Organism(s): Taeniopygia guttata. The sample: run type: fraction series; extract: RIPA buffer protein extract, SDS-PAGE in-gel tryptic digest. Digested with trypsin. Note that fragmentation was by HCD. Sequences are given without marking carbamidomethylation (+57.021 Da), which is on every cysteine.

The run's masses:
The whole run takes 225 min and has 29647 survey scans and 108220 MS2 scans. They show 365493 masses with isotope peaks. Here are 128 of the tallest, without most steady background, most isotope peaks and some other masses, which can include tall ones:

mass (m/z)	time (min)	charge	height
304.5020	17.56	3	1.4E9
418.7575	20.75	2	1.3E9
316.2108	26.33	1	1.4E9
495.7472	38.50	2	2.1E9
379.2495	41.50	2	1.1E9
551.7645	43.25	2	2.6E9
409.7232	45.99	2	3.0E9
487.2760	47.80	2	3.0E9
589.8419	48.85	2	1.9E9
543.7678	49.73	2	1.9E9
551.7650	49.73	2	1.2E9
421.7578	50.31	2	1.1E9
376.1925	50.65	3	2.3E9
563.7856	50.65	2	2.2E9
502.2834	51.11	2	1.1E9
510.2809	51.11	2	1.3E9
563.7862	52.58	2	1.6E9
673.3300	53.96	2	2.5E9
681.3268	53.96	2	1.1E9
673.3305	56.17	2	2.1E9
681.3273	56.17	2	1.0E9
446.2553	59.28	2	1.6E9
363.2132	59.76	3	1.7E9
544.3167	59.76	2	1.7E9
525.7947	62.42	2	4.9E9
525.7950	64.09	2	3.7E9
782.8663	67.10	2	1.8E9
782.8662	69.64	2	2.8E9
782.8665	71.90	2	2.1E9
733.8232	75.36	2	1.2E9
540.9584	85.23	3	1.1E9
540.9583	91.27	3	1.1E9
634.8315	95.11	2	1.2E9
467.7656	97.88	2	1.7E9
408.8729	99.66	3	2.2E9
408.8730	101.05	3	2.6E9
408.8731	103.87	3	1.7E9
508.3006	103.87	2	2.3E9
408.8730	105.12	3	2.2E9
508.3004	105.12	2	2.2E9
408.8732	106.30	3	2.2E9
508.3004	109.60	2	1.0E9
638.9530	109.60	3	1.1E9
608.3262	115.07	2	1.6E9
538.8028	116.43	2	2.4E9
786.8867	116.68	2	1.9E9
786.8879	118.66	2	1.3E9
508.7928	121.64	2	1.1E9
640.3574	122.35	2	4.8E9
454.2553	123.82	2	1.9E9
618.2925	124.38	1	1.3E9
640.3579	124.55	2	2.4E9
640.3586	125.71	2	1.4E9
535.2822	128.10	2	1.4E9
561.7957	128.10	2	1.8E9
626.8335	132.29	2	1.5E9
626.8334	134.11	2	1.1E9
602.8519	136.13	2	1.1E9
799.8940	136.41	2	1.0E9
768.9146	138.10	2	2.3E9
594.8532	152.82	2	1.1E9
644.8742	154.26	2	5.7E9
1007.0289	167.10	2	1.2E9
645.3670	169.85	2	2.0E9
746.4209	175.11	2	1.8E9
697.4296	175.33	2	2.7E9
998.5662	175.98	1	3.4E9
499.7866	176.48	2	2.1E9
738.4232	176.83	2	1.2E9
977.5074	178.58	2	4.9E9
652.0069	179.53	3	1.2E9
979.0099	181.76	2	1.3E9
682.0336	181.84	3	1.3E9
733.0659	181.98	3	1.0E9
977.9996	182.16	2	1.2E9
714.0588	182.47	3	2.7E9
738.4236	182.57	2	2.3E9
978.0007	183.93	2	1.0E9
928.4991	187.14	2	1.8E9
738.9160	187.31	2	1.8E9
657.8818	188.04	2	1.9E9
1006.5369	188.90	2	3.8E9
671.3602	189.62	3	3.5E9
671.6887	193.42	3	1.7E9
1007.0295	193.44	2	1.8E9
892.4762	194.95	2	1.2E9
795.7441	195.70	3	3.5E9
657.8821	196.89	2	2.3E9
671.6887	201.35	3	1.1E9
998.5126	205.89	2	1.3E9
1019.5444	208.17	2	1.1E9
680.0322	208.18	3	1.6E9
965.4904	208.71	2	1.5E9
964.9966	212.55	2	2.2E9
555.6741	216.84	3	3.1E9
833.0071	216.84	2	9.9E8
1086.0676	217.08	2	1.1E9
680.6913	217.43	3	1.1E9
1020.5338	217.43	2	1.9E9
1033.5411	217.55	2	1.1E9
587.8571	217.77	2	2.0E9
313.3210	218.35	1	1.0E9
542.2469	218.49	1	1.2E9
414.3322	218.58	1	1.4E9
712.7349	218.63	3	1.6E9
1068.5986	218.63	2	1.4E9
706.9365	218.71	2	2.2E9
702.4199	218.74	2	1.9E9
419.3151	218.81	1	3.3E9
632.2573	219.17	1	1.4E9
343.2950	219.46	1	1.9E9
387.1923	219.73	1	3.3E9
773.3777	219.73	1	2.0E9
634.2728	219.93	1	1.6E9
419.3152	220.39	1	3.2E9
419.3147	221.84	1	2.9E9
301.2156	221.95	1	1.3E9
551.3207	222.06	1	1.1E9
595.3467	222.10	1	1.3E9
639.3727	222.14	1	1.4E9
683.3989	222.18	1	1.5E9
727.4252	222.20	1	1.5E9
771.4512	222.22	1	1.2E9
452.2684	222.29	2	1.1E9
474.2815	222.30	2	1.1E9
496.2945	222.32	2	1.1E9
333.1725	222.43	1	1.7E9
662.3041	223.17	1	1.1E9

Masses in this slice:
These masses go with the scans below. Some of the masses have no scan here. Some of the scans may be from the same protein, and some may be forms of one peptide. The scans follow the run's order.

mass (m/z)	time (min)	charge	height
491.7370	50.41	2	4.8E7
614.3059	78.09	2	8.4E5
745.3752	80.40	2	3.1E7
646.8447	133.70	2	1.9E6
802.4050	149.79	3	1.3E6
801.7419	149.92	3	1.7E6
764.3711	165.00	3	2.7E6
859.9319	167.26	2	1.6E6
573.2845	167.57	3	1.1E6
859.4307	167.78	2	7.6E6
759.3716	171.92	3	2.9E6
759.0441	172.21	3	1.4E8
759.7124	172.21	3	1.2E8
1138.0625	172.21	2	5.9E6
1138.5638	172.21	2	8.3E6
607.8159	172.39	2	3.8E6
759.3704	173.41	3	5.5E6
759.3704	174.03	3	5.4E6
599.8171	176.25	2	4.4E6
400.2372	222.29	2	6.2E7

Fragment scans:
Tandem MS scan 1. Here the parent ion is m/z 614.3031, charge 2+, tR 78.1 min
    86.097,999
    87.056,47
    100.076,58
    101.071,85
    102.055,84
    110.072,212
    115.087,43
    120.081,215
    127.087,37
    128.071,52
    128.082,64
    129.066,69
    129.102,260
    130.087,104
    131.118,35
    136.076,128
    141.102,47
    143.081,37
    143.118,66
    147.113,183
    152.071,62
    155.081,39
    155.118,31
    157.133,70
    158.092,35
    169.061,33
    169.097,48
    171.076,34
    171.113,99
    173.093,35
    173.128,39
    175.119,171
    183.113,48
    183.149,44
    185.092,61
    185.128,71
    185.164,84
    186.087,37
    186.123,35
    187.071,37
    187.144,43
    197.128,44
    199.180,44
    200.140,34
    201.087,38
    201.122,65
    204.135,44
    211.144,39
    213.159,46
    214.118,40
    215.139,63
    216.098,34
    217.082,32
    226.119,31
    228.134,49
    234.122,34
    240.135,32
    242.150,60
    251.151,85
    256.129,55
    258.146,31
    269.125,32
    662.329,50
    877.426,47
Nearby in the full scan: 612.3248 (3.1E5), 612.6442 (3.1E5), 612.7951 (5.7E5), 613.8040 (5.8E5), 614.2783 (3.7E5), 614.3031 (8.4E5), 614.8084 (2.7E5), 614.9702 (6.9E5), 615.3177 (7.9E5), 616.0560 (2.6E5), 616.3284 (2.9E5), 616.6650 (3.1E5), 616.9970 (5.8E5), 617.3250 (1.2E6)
Peak labels: none made
Potential peptides: no reliable match

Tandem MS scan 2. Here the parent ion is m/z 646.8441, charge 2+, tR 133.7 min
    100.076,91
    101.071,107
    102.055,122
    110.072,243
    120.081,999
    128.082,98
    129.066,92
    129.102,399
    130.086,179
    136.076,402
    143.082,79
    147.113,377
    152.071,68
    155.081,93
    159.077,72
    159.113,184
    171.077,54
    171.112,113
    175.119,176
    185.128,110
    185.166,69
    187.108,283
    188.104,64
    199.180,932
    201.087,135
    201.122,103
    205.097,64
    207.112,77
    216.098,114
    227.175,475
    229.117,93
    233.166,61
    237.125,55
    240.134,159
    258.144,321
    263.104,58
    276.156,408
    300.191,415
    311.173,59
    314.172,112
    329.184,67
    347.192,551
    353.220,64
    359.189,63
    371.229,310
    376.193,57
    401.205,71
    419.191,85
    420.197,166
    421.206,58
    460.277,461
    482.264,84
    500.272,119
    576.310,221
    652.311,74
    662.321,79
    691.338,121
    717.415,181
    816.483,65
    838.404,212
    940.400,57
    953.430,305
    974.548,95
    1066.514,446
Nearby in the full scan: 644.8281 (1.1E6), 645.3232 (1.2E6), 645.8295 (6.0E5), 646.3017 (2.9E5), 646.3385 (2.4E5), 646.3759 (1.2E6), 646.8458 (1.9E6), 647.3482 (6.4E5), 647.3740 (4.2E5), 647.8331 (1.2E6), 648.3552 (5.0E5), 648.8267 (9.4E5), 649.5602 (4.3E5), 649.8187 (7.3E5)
Peak labels:
  175.119 y1
  376.193 y3
  576.310 y5
  691.338 y6
  838.404 y7
  953.430 y8
  1066.514 y9
  227.175 b2
  199.180 a2
  120.081 imm. F
Potential peptides: {"IIIDFDSINSR": "near certain"}
Protein: Deoxycytidylate deaminase (DCTD, A0A674GDI0)

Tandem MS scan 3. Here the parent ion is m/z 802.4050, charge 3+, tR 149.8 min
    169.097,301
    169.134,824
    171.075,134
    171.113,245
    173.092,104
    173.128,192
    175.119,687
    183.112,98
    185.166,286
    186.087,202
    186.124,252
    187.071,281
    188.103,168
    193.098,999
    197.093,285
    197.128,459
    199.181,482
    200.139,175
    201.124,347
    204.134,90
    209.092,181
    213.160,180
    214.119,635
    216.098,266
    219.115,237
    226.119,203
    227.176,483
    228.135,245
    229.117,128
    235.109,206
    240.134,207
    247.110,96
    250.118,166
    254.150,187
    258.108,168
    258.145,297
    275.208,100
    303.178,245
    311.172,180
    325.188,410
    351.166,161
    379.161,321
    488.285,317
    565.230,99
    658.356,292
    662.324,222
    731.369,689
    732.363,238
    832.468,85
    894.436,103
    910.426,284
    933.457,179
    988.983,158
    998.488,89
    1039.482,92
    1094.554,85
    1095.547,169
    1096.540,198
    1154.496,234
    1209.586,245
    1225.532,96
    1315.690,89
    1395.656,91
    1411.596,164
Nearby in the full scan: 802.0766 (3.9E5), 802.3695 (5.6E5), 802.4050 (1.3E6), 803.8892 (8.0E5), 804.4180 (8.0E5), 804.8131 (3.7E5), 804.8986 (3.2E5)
Peak labels:
  275.208 y2
  832.468 y6
  1094.554 y8
  1209.586 y9
  1395.656 y10
  933.457 y15²⁺
  1095.547 y18²⁺
  214.119 b2
  311.172 b3
  988.983 y16-NH3²⁺
  197.093 b2-NH3
  186.124 a2
Potential peptides: {"VNPVQGITAQWDFDKNEWKK picked at isotope +2": "very likely", "VNPVQ[Deamidated]GITAQWDFDKNEWKK picked at isotope +1": "long shot"}
Protein: Cytochrome c oxidase subunit 4 isoform 1, mitochondrial (LOC100222254, A0A674HPN4)

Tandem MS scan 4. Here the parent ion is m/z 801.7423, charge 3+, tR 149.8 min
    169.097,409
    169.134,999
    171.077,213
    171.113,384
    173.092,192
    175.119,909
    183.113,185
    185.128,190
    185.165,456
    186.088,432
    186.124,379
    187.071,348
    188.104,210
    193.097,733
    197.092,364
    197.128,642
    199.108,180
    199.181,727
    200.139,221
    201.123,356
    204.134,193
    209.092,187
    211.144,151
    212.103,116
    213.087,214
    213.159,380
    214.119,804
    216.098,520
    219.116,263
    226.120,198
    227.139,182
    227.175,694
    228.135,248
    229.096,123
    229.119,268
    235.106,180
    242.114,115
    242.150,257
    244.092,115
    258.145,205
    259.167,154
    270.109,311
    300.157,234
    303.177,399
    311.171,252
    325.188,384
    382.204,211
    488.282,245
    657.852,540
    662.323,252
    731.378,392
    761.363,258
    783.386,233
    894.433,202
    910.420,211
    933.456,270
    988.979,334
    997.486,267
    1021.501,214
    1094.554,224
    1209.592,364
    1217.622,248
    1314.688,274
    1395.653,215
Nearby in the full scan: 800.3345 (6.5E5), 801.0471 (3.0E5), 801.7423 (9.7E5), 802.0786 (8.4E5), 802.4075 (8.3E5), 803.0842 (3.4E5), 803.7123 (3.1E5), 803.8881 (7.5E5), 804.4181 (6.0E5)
Peak labels:
  1094.554 y8
  1209.592 y9
  1395.653 y10
  933.456 y15²⁺
  997.486 y16²⁺
  214.119 b2
  311.171 b3
  988.979 y16-NH3²⁺
  197.092 b2-NH3
  186.124 a2
Potential peptides: {"VNPVQGITAQWDFDKNEWKK": "very likely"}
Protein: Cytochrome c oxidase subunit 4 isoform 1, mitochondrial (LOC100222254, A0A674HPN4)

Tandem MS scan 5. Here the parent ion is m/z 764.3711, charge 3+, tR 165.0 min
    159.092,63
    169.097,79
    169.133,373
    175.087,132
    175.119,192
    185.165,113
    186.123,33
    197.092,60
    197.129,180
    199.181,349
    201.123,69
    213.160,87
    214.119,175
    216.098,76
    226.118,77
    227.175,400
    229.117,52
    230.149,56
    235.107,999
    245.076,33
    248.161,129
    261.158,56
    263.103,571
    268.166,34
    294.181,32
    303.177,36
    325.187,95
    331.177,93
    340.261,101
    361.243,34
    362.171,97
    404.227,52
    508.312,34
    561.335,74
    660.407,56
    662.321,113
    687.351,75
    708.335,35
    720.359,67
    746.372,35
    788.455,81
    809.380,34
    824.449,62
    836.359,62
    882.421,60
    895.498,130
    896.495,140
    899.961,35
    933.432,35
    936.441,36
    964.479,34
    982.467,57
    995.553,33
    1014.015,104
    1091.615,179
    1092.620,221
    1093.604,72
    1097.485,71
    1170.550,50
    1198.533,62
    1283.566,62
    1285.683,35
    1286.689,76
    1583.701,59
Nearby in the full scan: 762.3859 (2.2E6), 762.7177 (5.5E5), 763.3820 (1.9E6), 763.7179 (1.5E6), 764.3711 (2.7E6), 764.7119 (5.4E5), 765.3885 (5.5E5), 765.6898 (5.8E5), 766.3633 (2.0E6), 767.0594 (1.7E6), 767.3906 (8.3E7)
Peak labels: none made
Potential peptides: no reliable match

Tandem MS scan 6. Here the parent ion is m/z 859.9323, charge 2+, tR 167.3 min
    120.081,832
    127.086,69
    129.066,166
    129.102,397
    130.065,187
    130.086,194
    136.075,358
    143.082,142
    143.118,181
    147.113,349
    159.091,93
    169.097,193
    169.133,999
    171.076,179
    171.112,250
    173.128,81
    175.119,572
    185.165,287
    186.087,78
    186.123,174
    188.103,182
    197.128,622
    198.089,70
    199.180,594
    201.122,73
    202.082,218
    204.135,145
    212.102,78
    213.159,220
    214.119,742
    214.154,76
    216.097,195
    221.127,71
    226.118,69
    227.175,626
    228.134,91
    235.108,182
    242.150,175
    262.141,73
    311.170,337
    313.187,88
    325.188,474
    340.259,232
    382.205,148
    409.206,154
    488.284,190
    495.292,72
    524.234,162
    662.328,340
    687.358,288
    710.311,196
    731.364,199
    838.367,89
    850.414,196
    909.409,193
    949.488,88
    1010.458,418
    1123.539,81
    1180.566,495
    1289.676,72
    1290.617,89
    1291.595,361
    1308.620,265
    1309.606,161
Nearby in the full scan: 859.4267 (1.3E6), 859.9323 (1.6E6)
Peak labels:
  147.113 y1
  262.141 y2
  409.206 y3
  524.234 y4
  710.311 y5
  838.367 y6
  909.409 y7
  1010.458 y8
  1123.539 y9
  1180.566 y10
  1308.620 y11
  214.119 b2
  311.170 b3
  129.102 y1-H2O
  130.086 y1-NH3
  1290.617 y11-H2O
  1291.595 y11-NH3
  186.123 a2
  850.414 prec-H2O²⁺
  325.188 int(PVQ)
  382.205 int(PVQG)
  495.292 int(PVQGI)
  120.081 imm. F
  159.091 imm. W
Potential peptides: {"VNPVQGITAQWDFDK picked at isotope +1": "near certain"}
Protein: Cytochrome c oxidase subunit 4 isoform 1, mitochondrial (LOC100222254, A0A674HPN4)

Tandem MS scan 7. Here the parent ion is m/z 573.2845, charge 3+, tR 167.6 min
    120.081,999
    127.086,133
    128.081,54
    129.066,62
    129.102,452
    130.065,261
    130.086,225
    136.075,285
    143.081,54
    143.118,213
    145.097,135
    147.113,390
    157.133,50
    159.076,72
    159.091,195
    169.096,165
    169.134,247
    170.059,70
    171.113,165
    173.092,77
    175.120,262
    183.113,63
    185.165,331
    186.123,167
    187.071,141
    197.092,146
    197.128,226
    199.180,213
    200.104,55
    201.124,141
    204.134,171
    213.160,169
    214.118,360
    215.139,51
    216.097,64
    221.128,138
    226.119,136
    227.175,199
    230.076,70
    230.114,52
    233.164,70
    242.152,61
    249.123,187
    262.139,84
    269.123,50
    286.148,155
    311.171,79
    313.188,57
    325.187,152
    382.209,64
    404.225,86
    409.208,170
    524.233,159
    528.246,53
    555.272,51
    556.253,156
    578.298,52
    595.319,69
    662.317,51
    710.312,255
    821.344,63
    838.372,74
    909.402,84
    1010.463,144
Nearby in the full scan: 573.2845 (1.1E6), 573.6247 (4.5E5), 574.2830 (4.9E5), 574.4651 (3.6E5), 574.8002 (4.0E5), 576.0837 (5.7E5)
Peak labels:
  147.113 y1
  262.139 y2
  409.208 y3
  524.233 y4
  710.312 y5
  838.372 y6
  909.402 y7
  1010.463 y8
  214.118 b2
  311.171 b3
  595.319 b6
  129.102 y1-H2O
  130.086 y1-NH3
  821.344 y6-NH3
  197.092 b2-NH3
  578.298 b6-NH3
  186.123 a2
  325.187 int(PVQ)
  382.209 int(PVQG)
  120.081 imm. F
  159.091 imm. W
Potential peptides: {"VNPVQGITAQWDFDK": "very likely"}
Protein: Cytochrome c oxidase subunit 4 isoform 1, mitochondrial (LOC100222254, A0A674HPN4)

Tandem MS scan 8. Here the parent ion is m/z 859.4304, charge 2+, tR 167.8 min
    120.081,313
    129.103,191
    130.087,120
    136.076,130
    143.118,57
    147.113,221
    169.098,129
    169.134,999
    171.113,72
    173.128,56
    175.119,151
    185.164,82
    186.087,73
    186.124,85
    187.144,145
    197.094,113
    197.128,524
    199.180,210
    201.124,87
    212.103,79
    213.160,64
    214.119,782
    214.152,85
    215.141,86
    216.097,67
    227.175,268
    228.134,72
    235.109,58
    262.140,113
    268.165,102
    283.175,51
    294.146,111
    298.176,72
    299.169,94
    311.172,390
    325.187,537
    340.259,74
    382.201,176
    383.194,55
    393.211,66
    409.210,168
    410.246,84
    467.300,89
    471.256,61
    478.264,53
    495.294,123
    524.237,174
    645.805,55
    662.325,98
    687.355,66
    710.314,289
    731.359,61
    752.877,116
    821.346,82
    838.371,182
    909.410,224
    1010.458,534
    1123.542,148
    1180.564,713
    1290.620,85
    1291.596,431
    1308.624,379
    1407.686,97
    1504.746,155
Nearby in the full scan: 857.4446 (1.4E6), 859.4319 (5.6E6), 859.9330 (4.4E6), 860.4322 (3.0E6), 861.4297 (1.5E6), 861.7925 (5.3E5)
Same neutral mass as scan 7, at another charge and at about the same time. Recurring here: scan 7's y1, y2, y3, y4, y5, y6, y7 and y8.
Peak labels:
  147.113 y1
  262.140 y2
  409.210 y3
  524.237 y4
  710.314 y5
  838.371 y6
  909.410 y7
  1010.458 y8
  1123.542 y9
  1180.564 y10
  1308.624 y11
  1407.686 y12
  1504.746 y13
  752.877 y13²⁺
  214.119 b2
  311.172 b3
  129.103 y1-H2O
  130.087 y1-NH3
  821.346 y6-NH3
  1290.620 y11-H2O
  1291.596 y11-NH3
  645.805 y11-H2O²⁺
  197.094 b2-NH3
  294.146 b3-NH3
  393.211 b4-NH3
  186.124 a2
  283.175 a3
  143.118 int(GI-CO)
  169.134 int(PV-CO)
  171.113 int(GI)
  186.087 int(QG)
  187.144 int(IT-CO)
  197.128 int(PV)
  212.103 int(NP)
  215.141 int(IT)
  228.134 int(VQ)
  299.169 int(QGI)
  325.187 int(PVQ)
  495.294 int(PVQGI)
  120.081 imm. F
Potential peptides: {"VNPVQGITAQWDFDK": "near certain"}
Protein: Cytochrome c oxidase subunit 4 isoform 1, mitochondrial (LOC100222254, A0A674HPN4)

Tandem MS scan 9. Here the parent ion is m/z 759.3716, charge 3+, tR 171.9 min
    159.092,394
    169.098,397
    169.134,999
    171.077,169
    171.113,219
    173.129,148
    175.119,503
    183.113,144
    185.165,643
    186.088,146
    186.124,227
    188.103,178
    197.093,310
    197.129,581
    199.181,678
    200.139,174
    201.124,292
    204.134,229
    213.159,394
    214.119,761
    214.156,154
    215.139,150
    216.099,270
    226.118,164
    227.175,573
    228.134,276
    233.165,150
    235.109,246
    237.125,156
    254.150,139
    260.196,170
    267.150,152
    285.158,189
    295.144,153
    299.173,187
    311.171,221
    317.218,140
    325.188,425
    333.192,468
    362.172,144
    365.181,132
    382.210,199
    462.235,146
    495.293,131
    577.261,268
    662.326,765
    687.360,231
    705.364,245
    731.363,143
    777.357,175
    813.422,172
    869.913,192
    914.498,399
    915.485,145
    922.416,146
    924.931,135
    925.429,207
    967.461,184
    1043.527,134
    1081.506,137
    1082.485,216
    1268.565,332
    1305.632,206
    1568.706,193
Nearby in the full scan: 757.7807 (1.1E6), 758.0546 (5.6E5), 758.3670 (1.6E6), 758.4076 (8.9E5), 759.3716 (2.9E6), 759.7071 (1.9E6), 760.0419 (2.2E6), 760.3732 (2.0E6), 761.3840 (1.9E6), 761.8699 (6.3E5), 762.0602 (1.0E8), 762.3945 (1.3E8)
Compared with scan 4, this peptide measures about 127.11 Da lighter. Shared peaks include that scan's b2 and b3. Moved by the same mass, divided by the ion's charge: scan 4's y8 to 967.461 (y7 here), y9 to 1082.485 (y8 here), y10 to 1268.565 (y9 here), y15²⁺ to 869.913 (y14²⁺ here).
Peak labels:
  333.192 y2
  462.235 y3
  577.261 y4
  705.364 y5
  967.461 y7
  1082.485 y8
  1268.565 y9
  1568.706 y12
  869.913 y14²⁺
  214.119 b2
  311.171 b3
  687.360 y5-H2O
  924.931 y15-H2O²⁺
  925.429 y15-NH3²⁺
  197.093 b2-NH3
  186.124 a2
  285.158 int(VQG)
  299.173 int(QGI)
  325.188 int(PVQ)
  382.210 int(PVQG)
  495.293 int(PVQGI)
  159.092 imm. W
Potential peptides: {"VNPVQGITAQWDFDKN[Deamidated]EWK": "near certain"}
Protein: Cytochrome c oxidase subunit 4 isoform 1, mitochondrial (LOC100222254, A0A674HPN4)

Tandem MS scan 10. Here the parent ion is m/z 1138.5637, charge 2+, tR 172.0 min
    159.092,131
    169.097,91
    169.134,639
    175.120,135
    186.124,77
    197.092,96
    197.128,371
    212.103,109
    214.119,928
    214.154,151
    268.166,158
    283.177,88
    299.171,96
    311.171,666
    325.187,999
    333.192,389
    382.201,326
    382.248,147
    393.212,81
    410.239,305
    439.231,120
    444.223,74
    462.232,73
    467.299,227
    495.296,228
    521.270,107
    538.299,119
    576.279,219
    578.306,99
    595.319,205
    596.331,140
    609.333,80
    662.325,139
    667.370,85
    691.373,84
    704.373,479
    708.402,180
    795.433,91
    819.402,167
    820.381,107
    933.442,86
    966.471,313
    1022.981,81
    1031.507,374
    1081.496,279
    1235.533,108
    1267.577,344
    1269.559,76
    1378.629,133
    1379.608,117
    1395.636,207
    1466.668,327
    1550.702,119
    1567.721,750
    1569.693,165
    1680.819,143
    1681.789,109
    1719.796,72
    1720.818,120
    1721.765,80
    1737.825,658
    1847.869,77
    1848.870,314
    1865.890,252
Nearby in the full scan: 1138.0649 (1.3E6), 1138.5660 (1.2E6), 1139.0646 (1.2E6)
Peak labels:
  333.192 y2
  462.232 y3
  576.279 y4
  704.373 y5
  819.402 y6
  966.471 y7
  1081.496 y8
  1267.577 y9
  1395.636 y10
  1466.668 y11
  1567.721 y12
  1680.819 y13
  1737.825 y14
  1865.890 y15
  933.442 y15²⁺
  1031.507 y17²⁺
  214.119 b2
  311.171 b3
  410.239 b4
  538.299 b5
  595.319 b6
  708.402 b7
  444.223 y3-H2O
  1550.702 y12-NH3
  1847.869 y15-H2O
  1848.870 y15-NH3
  197.092 b2-NH3
  393.212 b4-NH3
  521.270 b5-NH3
  691.373 b7-NH3
  186.124 a2
  283.177 a3
  382.248 a4
  169.134 int(PV-CO)
  197.128 int(PV)
  212.103 int(NP)
  299.171 int(QGI)
  325.187 int(PVQ)
  439.231 int(NPVQ)
  495.296 int(PVQGI)
  159.092 imm. W
Potential peptides: {"VNPVQGITAQWDFDKNEWK picked at isotope +1": "near certain"}
Protein: Cytochrome c oxidase subunit 4 isoform 1, mitochondrial (LOC100222254, A0A674HPN4)

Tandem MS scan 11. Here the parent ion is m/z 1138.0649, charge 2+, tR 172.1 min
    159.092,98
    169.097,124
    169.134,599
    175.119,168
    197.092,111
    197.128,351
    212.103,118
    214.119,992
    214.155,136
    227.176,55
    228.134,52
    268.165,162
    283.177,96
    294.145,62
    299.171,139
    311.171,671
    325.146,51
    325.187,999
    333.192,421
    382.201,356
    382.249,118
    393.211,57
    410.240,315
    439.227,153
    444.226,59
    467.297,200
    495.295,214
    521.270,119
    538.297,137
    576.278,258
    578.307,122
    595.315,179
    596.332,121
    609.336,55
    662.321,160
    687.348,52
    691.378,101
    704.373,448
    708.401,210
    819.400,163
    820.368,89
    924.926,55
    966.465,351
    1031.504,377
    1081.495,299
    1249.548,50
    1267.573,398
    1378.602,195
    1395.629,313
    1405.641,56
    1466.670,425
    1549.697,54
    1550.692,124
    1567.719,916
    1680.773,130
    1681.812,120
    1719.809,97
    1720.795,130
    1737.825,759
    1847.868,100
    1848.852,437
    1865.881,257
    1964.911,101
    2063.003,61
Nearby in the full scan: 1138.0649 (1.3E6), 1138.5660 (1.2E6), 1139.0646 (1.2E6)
Against scan 9, the neutral mass is about 0.98 Da lighter. The peaks in common include scan 9's b2, b3 and y2. Moved by the same mass: scan 9's y4 to 576.278, y5 to 704.373, y7 to 966.465, y8 to 1081.495, y9 to 1267.573.
Peak labels:
  333.192 y2
  576.278 y4
  704.373 y5
  819.400 y6
  966.465 y7
  1081.495 y8
  1267.573 y9
  1395.629 y10
  1466.670 y11
  1567.719 y12
  1737.825 y14
  1865.881 y15
  1031.504 y17²⁺
  214.119 b2
  311.171 b3
  410.240 b4
  538.297 b5
  595.315 b6
  708.401 b7
  444.226 y3-H2O
  687.348 y5-NH3
  1378.602 y10-NH3
  1549.697 y12-H2O
  1550.692 y12-NH3
  1719.809 y14-H2O
  1720.795 y14-NH3
  1847.868 y15-H2O
  1848.852 y15-NH3
  924.926 y15-NH3²⁺
  197.092 b2-NH3
  294.145 b3-NH3
  393.211 b4-NH3
  521.270 b5-NH3
  691.378 b7-NH3
  283.177 a3
  169.134 int(PV-CO)
  197.128 int(PV)
  212.103 int(NP)
  228.134 int(VQ)
  299.171 int(QGI)
  325.187 int(PVQ)
  439.227 int(NPVQ)
  495.295 int(PVQGI)
  159.092 imm. W
Potential peptides: {"VNPVQGITAQWDFDKNEWK": "near certain"}
Protein: Cytochrome c oxidase subunit 4 isoform 1, mitochondrial (LOC100222254, A0A674HPN4)

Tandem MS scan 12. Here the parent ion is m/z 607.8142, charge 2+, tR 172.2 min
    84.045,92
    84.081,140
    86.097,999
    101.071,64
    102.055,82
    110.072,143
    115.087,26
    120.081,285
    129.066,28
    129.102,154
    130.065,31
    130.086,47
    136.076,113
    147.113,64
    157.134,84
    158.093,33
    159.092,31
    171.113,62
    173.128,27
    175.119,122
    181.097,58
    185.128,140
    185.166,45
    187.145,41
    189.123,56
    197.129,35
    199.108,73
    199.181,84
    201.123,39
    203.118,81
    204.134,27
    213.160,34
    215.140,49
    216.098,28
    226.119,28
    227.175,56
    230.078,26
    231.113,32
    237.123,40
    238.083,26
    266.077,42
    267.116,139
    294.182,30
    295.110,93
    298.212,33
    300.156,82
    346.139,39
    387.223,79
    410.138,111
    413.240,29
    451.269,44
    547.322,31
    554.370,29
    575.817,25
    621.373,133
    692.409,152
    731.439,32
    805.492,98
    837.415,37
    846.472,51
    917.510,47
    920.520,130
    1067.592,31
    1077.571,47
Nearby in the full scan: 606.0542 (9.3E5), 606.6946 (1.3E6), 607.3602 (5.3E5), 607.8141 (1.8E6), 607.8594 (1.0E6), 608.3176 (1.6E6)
Peak labels:
  175.119 y1
  451.269 y3
  621.373 y5
  692.409 y6
  805.492 y7
  920.520 y8
  1067.592 y9
  295.110 b2
  410.138 b3
  158.093 y1-NH3
  547.322 y4-NH3
  231.113 b2-CH4SO
  346.139 b3-CH4SO
  267.116 a2
  575.817 prec-CH4SO²⁺
  101.071 int(AG-CO)
  129.066 int(AG)
  157.134 int(LA-CO)
  171.113 int(GI)
  185.128 int(LA)
  199.181 int(II-CO)
  227.175 int(II)
  300.156 int(DLA)
  86.097 imm. L/I
  120.081 imm. F
  136.076 imm. Y
Potential peptides: {"M[Oxidation]FDLAGIIYR": "near certain"}
Protein: Deoxycytidylate deaminase (DCTD, A0A674GDI0)

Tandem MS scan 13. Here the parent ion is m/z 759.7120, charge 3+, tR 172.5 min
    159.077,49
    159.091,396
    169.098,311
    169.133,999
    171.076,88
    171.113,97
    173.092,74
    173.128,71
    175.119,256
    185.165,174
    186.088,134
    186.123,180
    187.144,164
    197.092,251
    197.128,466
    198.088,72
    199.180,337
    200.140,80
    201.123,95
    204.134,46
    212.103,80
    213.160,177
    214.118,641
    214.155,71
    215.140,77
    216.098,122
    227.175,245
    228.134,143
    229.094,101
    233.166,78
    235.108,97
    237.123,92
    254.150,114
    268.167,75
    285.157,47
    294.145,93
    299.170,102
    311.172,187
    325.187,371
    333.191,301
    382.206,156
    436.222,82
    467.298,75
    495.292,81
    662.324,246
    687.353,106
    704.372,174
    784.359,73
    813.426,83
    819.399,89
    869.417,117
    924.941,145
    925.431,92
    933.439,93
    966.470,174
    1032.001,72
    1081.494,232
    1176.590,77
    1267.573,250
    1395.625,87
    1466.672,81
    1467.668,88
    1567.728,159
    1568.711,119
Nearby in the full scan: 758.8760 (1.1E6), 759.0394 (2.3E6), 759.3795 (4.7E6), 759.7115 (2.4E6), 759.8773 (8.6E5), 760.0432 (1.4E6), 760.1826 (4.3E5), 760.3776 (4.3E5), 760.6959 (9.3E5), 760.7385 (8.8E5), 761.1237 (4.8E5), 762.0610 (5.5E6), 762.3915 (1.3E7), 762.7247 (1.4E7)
Peak labels:
  333.191 y2
  704.372 y5
  819.399 y6
  966.470 y7
  1081.494 y8
  1267.573 y9
  1395.625 y10
  1466.672 y11
  1567.728 y12
  784.359 y12²⁺
  869.417 y14²⁺
  933.439 y15²⁺
  214.118 b2
  311.172 b3
  687.353 y5-NH3
  924.941 y15-NH3²⁺
  197.092 b2-NH3
  294.145 b3-NH3
  186.123 a2
  285.157 int(VQG)
  299.170 int(QGI)
  325.187 int(PVQ)
  382.206 int(PVQG)
  495.292 int(PVQGI)
  159.091 imm. W
  1467.668 y11 iso1
Potential peptides: {"VNPVQGITAQWDFDKNEWK picked at isotope +2": "near certain"}
Protein: Cytochrome c oxidase subunit 4 isoform 1, mitochondrial (LOC100222254, A0A674HPN4)

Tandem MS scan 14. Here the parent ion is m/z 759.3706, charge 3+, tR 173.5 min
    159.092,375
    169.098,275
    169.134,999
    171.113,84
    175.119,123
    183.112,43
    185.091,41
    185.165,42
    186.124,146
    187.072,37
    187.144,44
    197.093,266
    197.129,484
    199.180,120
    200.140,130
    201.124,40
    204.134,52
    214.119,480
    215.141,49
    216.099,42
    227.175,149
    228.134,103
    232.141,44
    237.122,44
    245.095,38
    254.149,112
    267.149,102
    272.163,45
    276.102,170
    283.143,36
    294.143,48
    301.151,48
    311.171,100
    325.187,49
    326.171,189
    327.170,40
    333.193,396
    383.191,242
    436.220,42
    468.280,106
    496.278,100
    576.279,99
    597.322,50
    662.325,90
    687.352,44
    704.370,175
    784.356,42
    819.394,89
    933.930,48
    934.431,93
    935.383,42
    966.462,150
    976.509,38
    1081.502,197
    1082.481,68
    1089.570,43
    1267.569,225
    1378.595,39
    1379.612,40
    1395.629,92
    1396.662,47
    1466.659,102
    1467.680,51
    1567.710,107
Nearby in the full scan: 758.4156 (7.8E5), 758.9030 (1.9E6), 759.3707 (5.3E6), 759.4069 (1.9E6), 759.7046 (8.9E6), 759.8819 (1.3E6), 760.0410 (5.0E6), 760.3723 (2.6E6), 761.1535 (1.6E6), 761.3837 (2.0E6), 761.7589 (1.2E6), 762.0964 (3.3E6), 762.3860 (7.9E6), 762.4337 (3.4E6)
Same precursor as scan 9, but 2 min later. A modification may sit on another residue here, which would move the fragments between the two sites. Recurring here: that scan's b2, b3 and y2.
Peak labels:
  333.193 y2
  576.279 y4
  704.370 y5
  819.394 y6
  966.462 y7
  1081.502 y8
  1267.569 y9
  1395.629 y10
  1466.659 y11
  1567.710 y12
  784.356 y12²⁺
  933.930 y15²⁺
  214.119 b2
  311.171 b3
  687.352 y5-NH3
  1378.595 y10-NH3
  197.093 b2-NH3
  294.143 b3-NH3
  186.124 a2
  169.134 int(PV-CO)
  171.113 int(GI)
  187.072 int(Q[Deamidated]G)
  197.129 int(PV)
  301.151 int(TAQ)
  326.171 int(PVQ[Deamidated])
  383.191 int(PVQ[Deamidated]G)
  496.278 int(PVQ[Deamidated]GI)
  597.322 int(PVQ[Deamidated]GIT)
  159.092 imm. W
  934.431 y15²⁺ iso1
Potential peptides: {"VNPVQ[Deamidated]GITAQWDFDKNEWK": "very likely"}
Protein: Cytochrome c oxidase subunit 4 isoform 1, mitochondrial (LOC100222254, A0A674HPN4)

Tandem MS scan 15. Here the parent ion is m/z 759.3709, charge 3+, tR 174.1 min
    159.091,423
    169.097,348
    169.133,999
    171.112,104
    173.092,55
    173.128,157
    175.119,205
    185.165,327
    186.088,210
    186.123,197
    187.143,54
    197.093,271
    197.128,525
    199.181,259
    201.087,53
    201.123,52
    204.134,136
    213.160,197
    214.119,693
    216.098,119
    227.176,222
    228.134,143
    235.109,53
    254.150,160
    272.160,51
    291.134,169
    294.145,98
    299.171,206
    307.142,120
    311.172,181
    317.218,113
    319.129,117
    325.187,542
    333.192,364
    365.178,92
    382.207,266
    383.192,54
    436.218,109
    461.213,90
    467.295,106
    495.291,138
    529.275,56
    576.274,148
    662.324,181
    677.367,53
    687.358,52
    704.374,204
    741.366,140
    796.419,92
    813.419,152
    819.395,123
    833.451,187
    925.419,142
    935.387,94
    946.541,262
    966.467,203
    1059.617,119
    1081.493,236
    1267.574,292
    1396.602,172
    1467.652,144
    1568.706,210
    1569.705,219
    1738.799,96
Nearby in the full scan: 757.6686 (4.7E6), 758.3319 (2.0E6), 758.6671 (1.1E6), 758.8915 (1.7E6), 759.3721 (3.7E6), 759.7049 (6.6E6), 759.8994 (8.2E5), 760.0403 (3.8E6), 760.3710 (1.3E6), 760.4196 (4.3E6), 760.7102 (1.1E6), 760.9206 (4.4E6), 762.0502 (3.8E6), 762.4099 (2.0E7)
Same precursor as scan 14. A modification may sit on another residue here, which would move the fragments between the two sites. The peaks in common include that scan's b3, y2, y4, y5, y6, y7, y8 and y9.
Peak labels:
  333.192 y2
  576.274 y4
  704.374 y5
  819.395 y6
  966.467 y7
  1081.493 y8
  1267.574 y9
  1396.602 y10
  1467.652 y11
  1568.706 y12
  1738.799 y14
  214.119 b2
  311.172 b3
  687.358 y5-NH3
  925.419 y15-NH3²⁺
  197.093 b2-NH3
  294.145 b3-NH3
  186.123 a2
  254.150 int(GIT-H2O)
  272.160 int(GIT)
  299.171 int(QGI)
  325.187 int(PVQ)
  382.207 int(PVQG)
  495.291 int(PVQGI)
  159.091 imm. W
  1569.705 y12 iso1
Potential peptides: {"VNPVQGITAQ[Deamidated]WDFDKNEWK": "near certain"}
Protein: Cytochrome c oxidase subunit 4 isoform 1, mitochondrial (LOC100222254, A0A674HPN4)

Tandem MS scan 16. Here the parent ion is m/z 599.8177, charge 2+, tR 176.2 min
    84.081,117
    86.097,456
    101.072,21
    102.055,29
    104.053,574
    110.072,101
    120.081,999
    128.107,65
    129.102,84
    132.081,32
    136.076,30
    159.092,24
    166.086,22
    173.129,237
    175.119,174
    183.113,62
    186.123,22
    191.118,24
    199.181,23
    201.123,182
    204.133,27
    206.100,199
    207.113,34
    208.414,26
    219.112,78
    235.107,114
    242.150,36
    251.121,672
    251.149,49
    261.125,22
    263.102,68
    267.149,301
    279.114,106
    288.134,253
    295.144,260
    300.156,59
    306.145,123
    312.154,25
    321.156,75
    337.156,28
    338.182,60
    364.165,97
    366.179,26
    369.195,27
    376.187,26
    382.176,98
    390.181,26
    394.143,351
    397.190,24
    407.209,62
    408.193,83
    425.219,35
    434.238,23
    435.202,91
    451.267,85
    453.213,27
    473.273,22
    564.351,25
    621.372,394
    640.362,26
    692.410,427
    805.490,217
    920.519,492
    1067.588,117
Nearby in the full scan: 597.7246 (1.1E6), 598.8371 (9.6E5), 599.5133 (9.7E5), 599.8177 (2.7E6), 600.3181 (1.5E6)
Relative to scan 12, this peptide measures about 15.99 Da lighter. The peaks in common include scan 12's y1, y3, y5, y6, y7, y8 and y9. Shifted by that mass: that scan's b2 to 279.114, b3 to 394.143.
Peak labels:
  175.119 y1
  338.182 y2
  451.267 y3
  564.351 y4
  621.372 y5
  692.410 y6
  805.490 y7
  920.519 y8
  1067.588 y9
  279.114 b2
  394.143 b3
  321.156 y2-NH3
  434.238 y3-NH3
  251.121 a2
  235.107 int(FD-CO)
  242.150 int(LAG)
  263.102 int(FD)
  300.156 int(DLA)
  376.187 int(FDL)
  86.097 imm. L/I
  104.053 imm. M
  120.081 imm. F
  136.076 imm. Y
Potential peptides: {"MFDLAGIIYR": "near certain"}
Protein: Deoxycytidylate deaminase (DCTD, A0A674GDI0)

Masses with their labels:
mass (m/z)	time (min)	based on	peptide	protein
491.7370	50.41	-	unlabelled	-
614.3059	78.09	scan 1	unlabelled	-
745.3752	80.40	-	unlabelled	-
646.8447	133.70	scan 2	IIIDFDSINSR	DCTD
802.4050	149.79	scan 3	VNPVQGITAQWDFDKNEWKK picked at isotope +2	Cytochrome c oxidase subunit 4 isoform 1, mitochondrial (A0A674HPN4)
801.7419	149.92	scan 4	VNPVQGITAQWDFDKNEWKK	Cytochrome c oxidase subunit 4 isoform 1, mitochondrial (A0A674HPN4)
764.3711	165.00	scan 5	unlabelled	-
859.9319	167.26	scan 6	VNPVQGITAQWDFDK picked at isotope +1	Cytochrome c oxidase subunit 4 isoform 1, mitochondrial (A0A674HPN4)
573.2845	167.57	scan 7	VNPVQGITAQWDFDK	Cytochrome c oxidase subunit 4 isoform 1, mitochondrial (A0A674HPN4)
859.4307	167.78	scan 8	VNPVQGITAQWDFDK	Cytochrome c oxidase subunit 4 isoform 1, mitochondrial (A0A674HPN4)
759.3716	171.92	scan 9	VNPVQGITAQWDFDKN[Deamidated]EWK	Cytochrome c oxidase subunit 4 isoform 1, mitochondrial (A0A674HPN4)
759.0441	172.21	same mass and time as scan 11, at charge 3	VNPVQGITAQWDFDKNEWK	Cytochrome c oxidase subunit 4 isoform 1, mitochondrial (A0A674HPN4)
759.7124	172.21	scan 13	VNPVQGITAQWDFDKNEWK picked at isotope +2	Cytochrome c oxidase subunit 4 isoform 1, mitochondrial (A0A674HPN4)
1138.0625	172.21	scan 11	VNPVQGITAQWDFDKNEWK	Cytochrome c oxidase subunit 4 isoform 1, mitochondrial (A0A674HPN4)
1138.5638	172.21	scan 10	VNPVQGITAQWDFDKNEWK picked at isotope +1	Cytochrome c oxidase subunit 4 isoform 1, mitochondrial (A0A674HPN4)
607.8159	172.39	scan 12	M[Oxidation]FDLAGIIYR	DCTD
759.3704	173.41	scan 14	VNPVQ[Deamidated]GITAQWDFDKNEWK	Cytochrome c oxidase subunit 4 isoform 1, mitochondrial (A0A674HPN4)
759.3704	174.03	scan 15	VNPVQGITAQ[Deamidated]WDFDKNEWK	Cytochrome c oxidase subunit 4 isoform 1, mitochondrial (A0A674HPN4)
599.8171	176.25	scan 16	MFDLAGIIYR	DCTD
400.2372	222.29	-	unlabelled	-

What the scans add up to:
- Scans 2, 12 and 16: 2 peptides of Deoxycytidylate deaminase (DCTD, A0A674GDI0). These scans cover residues 346-355 and 364-374 of its 380 residues.
- Scans 3, 4, 6, 7, 8, 9, 10, 11, 13, 14 and 15: 3 peptides of Cytochrome c oxidase subunit 4 isoform 1, mitochondrial (LOC100222254, A0A674HPN4). These scans cover residues 445-464 of its 464 residues.